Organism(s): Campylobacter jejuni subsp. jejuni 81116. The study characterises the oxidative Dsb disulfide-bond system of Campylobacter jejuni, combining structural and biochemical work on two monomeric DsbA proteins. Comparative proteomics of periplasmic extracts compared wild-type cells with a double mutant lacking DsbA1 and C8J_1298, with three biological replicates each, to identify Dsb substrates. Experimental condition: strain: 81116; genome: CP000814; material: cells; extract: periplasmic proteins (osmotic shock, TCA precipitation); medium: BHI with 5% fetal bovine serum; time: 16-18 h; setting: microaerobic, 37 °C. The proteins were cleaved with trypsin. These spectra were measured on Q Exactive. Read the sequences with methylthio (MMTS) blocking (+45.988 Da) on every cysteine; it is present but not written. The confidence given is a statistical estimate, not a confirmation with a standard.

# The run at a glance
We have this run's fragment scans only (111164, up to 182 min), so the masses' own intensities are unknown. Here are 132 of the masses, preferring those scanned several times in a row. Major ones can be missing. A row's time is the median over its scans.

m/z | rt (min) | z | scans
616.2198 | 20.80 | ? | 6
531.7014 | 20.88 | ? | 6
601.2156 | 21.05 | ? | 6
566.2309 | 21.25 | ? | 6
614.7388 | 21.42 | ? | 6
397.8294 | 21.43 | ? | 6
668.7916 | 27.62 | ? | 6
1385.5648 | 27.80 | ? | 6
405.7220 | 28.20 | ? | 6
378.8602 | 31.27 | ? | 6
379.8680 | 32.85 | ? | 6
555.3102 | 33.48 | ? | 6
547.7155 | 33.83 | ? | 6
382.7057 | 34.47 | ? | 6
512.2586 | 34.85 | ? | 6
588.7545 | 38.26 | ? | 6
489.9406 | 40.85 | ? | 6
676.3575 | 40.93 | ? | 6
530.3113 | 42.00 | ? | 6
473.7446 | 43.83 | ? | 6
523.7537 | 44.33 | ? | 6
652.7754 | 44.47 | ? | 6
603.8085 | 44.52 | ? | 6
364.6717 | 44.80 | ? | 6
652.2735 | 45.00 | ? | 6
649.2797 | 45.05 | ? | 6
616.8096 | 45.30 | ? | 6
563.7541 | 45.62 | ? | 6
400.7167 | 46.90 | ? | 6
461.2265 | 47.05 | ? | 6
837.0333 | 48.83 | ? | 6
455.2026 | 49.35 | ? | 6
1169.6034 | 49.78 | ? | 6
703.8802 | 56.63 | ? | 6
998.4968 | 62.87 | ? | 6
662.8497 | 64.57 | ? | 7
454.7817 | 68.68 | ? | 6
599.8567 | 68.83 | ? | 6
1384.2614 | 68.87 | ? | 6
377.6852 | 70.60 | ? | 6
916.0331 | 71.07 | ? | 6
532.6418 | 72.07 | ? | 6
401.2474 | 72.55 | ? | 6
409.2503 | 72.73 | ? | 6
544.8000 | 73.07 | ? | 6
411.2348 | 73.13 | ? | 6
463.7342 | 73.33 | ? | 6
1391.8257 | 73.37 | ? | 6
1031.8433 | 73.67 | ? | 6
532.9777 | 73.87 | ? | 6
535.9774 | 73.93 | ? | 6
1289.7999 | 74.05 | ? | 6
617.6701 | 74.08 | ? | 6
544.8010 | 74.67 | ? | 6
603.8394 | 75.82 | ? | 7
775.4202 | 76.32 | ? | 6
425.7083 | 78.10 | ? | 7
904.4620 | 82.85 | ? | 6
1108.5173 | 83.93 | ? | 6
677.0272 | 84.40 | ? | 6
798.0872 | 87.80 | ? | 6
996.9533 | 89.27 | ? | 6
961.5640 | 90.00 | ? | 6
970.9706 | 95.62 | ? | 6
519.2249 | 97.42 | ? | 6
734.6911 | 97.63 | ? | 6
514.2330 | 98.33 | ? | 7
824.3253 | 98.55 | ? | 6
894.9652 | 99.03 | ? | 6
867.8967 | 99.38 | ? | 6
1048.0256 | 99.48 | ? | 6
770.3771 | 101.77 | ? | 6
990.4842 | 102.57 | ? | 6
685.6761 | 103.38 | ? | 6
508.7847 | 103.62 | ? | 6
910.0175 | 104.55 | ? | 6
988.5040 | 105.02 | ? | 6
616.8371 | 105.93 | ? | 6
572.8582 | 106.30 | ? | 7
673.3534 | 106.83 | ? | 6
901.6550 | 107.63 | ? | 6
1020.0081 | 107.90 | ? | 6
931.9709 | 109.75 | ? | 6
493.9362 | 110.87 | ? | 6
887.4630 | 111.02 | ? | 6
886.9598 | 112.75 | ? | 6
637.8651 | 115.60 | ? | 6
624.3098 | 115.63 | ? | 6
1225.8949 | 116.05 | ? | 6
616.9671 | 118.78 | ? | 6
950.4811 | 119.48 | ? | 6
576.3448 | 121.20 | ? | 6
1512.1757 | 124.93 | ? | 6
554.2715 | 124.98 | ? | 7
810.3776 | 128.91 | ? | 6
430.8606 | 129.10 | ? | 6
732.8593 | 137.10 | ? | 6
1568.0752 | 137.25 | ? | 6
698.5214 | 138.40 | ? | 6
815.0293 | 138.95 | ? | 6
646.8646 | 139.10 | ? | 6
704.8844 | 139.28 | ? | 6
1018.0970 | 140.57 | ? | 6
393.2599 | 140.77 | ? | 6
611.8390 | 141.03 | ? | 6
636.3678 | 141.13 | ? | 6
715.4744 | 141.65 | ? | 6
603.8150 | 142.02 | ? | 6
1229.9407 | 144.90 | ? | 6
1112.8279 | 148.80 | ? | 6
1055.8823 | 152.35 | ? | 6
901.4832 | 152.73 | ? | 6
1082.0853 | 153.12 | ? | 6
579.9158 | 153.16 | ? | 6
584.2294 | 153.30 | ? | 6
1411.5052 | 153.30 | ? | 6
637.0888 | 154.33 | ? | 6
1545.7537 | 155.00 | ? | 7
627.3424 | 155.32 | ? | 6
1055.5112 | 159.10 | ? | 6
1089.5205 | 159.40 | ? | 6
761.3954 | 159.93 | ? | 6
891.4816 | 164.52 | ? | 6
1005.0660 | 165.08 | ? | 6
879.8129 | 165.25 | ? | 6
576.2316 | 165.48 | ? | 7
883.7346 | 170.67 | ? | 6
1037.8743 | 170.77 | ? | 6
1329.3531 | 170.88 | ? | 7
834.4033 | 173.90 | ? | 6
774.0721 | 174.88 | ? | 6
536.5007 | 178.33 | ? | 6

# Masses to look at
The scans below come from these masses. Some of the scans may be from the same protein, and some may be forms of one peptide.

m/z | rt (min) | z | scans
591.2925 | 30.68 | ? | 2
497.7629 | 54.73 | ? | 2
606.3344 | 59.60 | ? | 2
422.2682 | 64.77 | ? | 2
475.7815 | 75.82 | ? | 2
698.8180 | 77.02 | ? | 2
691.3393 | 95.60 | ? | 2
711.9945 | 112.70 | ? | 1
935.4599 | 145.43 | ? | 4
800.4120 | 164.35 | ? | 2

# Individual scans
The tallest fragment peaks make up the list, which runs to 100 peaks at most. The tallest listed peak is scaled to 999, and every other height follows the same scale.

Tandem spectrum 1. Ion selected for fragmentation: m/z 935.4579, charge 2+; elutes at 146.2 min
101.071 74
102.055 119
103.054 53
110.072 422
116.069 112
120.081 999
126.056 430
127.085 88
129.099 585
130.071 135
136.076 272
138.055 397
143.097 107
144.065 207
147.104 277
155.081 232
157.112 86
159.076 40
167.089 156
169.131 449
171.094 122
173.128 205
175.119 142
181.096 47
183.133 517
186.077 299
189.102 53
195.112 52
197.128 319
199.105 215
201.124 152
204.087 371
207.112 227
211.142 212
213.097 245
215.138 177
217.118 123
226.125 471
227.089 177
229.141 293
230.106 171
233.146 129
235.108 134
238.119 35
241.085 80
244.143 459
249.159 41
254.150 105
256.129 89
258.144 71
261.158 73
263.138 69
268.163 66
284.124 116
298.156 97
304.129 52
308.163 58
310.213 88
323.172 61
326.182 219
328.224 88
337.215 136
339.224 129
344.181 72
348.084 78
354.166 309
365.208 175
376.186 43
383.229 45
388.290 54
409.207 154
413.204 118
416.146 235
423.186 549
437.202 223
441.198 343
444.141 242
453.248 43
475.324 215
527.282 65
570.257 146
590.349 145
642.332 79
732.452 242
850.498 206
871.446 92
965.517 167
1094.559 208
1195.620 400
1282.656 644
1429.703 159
Call: (-17.03)-QELSFSTEDFIDSLKK
Match probability: 99%
Also possible: nothing close
Fragment ions: 101.071 immonium Q; 102.055 immonium E; 120.081 immonium F; 241.085 b2; 354.166 b3; 376.186 int. DFI; 388.290 y3; 413.204 a4; 423.186 b4-H2O; 441.198 b4; 475.324 y4; 570.257 b5-H2O; 590.349 y5; 850.498 y7; 871.446 y15-NH3^2+; 965.517 y8; 1094.559 y9; 1195.620 y10; 1282.656 y11; 1429.703 y12

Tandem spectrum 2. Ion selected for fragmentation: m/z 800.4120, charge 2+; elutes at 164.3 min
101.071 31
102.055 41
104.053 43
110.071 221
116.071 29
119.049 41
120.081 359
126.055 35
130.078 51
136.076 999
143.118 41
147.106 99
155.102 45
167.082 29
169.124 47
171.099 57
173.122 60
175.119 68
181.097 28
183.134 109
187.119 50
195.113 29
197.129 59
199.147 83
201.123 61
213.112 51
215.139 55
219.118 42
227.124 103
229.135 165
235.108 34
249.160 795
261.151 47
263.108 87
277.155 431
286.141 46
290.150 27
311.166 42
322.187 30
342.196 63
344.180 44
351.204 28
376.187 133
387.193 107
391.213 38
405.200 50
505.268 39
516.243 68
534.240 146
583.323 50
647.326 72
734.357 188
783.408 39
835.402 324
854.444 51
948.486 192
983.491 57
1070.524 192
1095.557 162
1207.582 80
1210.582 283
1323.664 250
Call: YLLDFLTSIEEEK
Match probability: 99%
Also possible: nothing close
Fragment ions: 102.055 immonium E; 120.081 immonium F; 136.076 immonium Y; 197.129 int. LT-H2O; 201.123 int. SI; 215.139 int. LT; 249.160 a2; 277.155 b2; 376.187 int. LDF; 387.193 y3-H2O; 405.200 y3; 505.268 b4; 534.240 y4; 647.326 y5; 734.357 y6; 835.402 y7; 948.486 y8; 1095.557 y9; 1210.582 y10; 1323.664 y11

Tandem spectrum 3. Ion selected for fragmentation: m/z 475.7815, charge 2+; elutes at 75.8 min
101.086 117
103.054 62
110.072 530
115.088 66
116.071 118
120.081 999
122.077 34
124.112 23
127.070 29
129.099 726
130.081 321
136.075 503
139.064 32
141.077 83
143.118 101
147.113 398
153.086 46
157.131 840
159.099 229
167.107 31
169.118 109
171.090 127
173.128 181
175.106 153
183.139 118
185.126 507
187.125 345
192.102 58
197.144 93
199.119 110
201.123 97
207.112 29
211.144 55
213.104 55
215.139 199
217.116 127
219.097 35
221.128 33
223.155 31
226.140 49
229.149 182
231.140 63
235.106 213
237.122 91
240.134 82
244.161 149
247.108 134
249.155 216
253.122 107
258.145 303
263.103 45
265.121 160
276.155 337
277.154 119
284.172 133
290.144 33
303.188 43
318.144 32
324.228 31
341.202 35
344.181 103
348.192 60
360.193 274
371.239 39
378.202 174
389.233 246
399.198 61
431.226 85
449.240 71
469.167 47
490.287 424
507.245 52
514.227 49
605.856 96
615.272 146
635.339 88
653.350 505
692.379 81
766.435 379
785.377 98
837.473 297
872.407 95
Call: LAIYTLEK
Match probability: 99%
Also possible: nothing close
Fragment ions: 136.075 immonium Y; 147.113 y1; 157.131 a2; 185.126 b2; 258.145 y2-H2O; 276.155 y2; 344.181 int. TLE; 348.192 int. AIY; 360.193 int. IYT-H2O; 378.202 int. IYT; 449.240 int. AIYT; 490.287 y4; 507.245 int. YTLE; 635.339 y5-H2O; 653.350 y5; 766.435 y6; 837.473 y7

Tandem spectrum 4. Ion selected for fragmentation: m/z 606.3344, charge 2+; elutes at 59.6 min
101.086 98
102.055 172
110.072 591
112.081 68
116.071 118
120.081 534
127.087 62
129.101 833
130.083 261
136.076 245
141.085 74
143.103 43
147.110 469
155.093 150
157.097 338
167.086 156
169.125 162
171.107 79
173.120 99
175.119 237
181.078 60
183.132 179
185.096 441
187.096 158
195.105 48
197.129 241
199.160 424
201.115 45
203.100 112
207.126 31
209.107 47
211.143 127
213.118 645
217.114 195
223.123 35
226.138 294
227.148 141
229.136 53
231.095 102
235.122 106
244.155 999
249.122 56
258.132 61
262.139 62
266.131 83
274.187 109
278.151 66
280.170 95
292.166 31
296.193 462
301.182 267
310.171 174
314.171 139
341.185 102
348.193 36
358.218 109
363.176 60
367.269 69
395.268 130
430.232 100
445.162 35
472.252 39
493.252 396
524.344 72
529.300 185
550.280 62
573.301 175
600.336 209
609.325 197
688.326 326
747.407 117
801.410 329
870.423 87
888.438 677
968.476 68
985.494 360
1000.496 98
Call: ILPSIDTNNPK
Match probability: 98%
Also possible: nothing close
Fragment ions: 129.101 y1-H2O; 278.151 y5-H2O^2+; 341.185 y3-NH3; 472.252 y4; 493.252 y9^2+; 524.344 b5; 573.301 y5; 688.326 y6; 801.410 y7; 870.423 y8-H2O; 888.438 y8; 968.476 y9-NH3; 985.494 y9

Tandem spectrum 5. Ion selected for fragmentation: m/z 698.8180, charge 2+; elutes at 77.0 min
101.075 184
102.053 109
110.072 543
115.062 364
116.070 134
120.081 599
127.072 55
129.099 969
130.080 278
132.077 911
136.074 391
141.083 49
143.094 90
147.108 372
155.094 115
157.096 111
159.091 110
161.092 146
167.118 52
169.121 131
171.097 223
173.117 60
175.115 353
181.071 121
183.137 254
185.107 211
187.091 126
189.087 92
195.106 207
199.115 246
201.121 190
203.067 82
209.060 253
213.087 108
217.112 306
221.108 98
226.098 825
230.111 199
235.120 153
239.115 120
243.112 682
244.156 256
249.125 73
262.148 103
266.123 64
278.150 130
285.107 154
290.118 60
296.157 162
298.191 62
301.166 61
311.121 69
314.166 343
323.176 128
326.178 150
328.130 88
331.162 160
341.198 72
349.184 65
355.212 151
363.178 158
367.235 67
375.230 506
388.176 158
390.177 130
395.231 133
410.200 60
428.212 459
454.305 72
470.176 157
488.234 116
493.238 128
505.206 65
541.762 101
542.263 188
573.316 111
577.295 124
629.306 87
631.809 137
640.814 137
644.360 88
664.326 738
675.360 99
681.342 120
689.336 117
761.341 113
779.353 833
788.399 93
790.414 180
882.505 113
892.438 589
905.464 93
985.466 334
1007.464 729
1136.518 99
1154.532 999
Call: NQFDIDSSDLSR
Match probability: 99%
Also possible: nothing close
Fragment ions: 120.081 immonium F; 243.112 b2; 262.148 y2; 375.230 y3; 390.177 b3; 505.206 b4; 577.295 y5; 664.326 y6; 761.341 y7-H2O; 779.353 y7; 892.438 y8; 1007.464 y9; 1136.518 y10-H2O; 1154.532 y10

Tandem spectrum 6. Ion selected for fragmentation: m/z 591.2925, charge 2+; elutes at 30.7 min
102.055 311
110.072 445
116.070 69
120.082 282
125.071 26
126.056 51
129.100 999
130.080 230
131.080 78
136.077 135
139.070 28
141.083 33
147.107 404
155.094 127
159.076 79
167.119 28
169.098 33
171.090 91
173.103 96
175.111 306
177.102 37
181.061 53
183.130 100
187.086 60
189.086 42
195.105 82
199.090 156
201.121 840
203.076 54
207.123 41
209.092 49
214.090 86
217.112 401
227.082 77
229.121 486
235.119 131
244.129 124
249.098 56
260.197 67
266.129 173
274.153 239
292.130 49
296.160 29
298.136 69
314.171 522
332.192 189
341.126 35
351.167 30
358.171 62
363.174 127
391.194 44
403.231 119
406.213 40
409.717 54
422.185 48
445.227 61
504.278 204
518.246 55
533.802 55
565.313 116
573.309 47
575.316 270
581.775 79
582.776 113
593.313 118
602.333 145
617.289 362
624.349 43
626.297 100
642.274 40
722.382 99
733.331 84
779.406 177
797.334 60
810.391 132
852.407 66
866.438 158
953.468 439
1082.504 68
Call: VESSGFATANAK
Match probability: 99%
Also possible: nothing close
Fragment ions: 102.055 immonium E; 120.082 immonium F; 201.121 a2; 229.121 b2; 244.129 int. ATA; 292.130 int. SGF; 298.136 b3-H2O; 332.192 y3; 358.171 int. ATAN; 403.231 y4; 504.278 y5; 575.316 y6; 582.776 precursor-NH3^2+; 722.382 y7; 779.406 y8; 866.438 y9; 953.468 y10; 1082.504 y11

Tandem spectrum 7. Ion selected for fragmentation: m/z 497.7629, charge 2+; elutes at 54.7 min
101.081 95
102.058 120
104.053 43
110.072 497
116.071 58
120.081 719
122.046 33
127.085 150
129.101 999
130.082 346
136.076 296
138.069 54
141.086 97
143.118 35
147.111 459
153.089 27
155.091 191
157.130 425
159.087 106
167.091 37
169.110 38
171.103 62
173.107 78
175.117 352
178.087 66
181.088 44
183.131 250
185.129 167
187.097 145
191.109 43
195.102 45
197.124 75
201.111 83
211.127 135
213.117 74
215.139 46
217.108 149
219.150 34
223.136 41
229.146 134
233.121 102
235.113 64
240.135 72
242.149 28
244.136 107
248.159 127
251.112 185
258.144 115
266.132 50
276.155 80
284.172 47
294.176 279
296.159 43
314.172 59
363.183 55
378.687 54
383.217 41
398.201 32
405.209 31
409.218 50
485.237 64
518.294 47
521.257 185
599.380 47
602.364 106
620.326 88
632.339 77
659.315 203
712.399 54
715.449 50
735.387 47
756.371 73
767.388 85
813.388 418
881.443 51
Call: INFVGTDTK
Match probability: 99%
Also possible: nothing close
Fragment ions: 120.081 immonium F; 129.101 y1-H2O; 147.111 y1; 248.159 y2; 363.183 y3; 521.257 y5; 620.326 y6; 632.339 b6; 767.388 y7; 881.443 y8

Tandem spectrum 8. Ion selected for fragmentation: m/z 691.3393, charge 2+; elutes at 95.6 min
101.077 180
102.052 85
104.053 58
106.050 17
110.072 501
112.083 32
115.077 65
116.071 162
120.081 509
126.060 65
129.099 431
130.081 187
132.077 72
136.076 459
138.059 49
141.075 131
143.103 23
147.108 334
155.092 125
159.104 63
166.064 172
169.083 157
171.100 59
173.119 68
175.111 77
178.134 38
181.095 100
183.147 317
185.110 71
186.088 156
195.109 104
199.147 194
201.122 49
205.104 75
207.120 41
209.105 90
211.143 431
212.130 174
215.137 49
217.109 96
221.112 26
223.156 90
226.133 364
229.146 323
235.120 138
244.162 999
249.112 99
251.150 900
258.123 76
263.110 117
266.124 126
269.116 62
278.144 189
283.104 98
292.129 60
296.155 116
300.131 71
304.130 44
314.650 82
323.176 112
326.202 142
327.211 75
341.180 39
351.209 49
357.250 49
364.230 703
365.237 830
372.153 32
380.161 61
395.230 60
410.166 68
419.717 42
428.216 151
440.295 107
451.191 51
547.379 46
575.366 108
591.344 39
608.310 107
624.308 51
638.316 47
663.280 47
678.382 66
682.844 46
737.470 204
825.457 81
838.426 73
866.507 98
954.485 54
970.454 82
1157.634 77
Call: ANNQEFSFSIPK
Match probability: 99%
Also possible: nothing close
Fragment ions: 120.081 immonium F; 186.088 b2; 244.162 y2; 283.104 b3-NH3; 300.131 b3; 357.250 y3; 591.344 y5; 678.382 y6; 825.457 y7; 954.485 y8

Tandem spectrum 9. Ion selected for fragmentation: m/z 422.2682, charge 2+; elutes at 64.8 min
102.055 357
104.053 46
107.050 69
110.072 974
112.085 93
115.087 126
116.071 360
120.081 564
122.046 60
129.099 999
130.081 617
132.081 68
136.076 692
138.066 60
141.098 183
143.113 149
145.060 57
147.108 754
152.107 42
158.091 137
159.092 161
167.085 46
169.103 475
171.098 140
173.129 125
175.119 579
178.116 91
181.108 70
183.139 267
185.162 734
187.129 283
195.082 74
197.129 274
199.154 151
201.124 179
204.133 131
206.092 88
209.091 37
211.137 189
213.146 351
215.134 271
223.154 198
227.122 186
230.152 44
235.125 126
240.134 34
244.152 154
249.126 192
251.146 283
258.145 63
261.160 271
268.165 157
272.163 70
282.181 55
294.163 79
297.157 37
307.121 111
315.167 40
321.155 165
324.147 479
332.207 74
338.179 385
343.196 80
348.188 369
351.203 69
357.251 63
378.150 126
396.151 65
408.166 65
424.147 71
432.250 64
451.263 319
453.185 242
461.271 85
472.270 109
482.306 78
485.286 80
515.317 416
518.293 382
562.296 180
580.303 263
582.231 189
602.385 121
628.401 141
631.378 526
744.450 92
Call: VLLGLSGGK
Match probability: 90%
Also possible: nothing close
Fragment ions: 185.162 a2; 204.133 y2; 348.188 y4; 461.271 y5; 518.293 y6; 631.378 y7

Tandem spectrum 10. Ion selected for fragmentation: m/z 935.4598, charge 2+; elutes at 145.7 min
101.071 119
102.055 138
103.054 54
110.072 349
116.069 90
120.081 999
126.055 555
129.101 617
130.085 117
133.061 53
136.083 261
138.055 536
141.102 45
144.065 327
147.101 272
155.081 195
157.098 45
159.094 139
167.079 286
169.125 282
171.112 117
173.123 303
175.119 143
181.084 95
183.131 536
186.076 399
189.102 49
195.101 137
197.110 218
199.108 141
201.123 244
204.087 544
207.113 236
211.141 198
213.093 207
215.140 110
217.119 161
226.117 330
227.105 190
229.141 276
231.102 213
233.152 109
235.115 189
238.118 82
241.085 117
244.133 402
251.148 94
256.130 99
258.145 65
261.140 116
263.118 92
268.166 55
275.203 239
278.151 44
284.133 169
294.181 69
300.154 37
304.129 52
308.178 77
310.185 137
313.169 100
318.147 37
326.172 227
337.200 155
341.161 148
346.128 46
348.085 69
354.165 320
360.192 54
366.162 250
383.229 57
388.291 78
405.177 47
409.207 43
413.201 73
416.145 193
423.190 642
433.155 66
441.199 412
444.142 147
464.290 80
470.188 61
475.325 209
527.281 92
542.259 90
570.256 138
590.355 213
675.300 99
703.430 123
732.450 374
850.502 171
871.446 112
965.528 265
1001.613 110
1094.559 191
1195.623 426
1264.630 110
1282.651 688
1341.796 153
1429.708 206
The same precursor as scan 1. The peaks in common include scan 1's y4, y5, y7, y8, y9, y10, y11 and y12.
Call: (-17.03)-QELSFSTEDFIDSLKK
Match probability: 99%
Also possible: nothing close
Fragment ions: 101.071 immonium Q; 102.055 immonium E; 120.081 immonium F; 129.101 y1-H2O; 130.085 y1-NH3; 241.085 b2; 275.203 y2; 326.172 a3; 354.165 b3; 388.291 y3; 413.201 a4; 423.190 b4-H2O; 433.155 int. STED; 441.199 b4; 475.325 y4; 570.256 b5-H2O; 590.355 y5; 675.300 b6; 703.430 y6; 850.502 y7; 871.446 y15-NH3^2+; 965.528 y8; 1094.559 y9; 1195.623 y10; 1264.630 y11-H2O; 1282.651 y11; 1429.708 y12

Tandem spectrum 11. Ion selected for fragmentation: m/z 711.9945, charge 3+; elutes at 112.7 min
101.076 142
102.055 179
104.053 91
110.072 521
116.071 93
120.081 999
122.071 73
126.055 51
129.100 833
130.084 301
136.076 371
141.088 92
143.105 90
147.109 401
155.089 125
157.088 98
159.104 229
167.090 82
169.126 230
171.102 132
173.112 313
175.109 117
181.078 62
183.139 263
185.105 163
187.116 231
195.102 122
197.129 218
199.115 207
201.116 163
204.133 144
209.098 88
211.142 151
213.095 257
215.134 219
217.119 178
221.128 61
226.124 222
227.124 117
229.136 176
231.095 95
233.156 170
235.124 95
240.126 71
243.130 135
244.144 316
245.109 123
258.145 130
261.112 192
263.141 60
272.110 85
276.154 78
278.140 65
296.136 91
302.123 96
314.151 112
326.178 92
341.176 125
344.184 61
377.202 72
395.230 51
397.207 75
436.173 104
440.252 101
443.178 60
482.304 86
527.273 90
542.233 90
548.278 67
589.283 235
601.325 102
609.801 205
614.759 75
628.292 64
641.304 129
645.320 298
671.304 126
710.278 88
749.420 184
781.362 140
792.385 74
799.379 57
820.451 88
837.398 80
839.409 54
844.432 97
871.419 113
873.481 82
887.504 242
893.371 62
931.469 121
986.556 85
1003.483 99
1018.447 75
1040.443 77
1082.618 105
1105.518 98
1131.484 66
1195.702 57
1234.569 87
Call: LPMFNHEDFPNFPNTEGK
Match probability: 85%
Also possible: something else, probability 15%
Fragment ions: 102.055 immonium E; 104.053 immonium M; 110.072 immonium H; 120.081 immonium F; 129.100 y1-H2O; 130.084 y1-NH3; 167.090 y3^2+; 204.133 y2; 209.098 y4-NH3^2+; 211.142 b2; 314.151 y6-H2O^2+; 548.278 y5; 628.292 y6-NH3; 645.320 y6; 792.385 y7; 1003.483 y9; 1131.484 b9

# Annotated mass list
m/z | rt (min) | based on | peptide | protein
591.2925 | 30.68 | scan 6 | VESSGFATANAK | Beta sliding clamp (A0A5T2BDA5)
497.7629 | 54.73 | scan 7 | INFVGTDTK | Beta sliding clamp (A0A5T2BDA5)
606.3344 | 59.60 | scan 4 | ILPSIDTNNPK | Beta sliding clamp (A0A5T2BDA5)
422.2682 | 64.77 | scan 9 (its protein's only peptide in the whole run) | VLLGLSGGK | tRNA 2-thiocytidine biosynthesis protein TtcA (A0A5T1B1N8) (rests on one peptide)
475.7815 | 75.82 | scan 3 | LAIYTLEK | Beta sliding clamp (A0A5T2BDA5)
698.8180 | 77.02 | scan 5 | NQFDIDSSDLSR | Beta sliding clamp (A0A5T2BDA5)
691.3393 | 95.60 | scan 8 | ANNQEFSFSIPK | Beta sliding clamp (A0A5T2BDA5)
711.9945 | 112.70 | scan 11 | LPMFNHEDFPNFPNTEGK | Beta sliding clamp (A0A5T2BDA5)
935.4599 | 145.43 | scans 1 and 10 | (-17.03)-QELSFSTEDFIDSLKK | Beta sliding clamp (A0A5T2BDA5)
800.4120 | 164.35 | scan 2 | YLLDFLTSIEEEK | Beta sliding clamp (A0A5T2BDA5)

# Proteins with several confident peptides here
- Scans 1, 2, 3, 4, 5, 6, 7, 8, 10 and 11: 9 peptides of Beta sliding clamp (D0Y30_02460, A0A5T2BDA5). These scans cover residues 62-73, 107-136, 141-151, 166-174, 176-195, 249-264 and 315-327 of its 355 residues.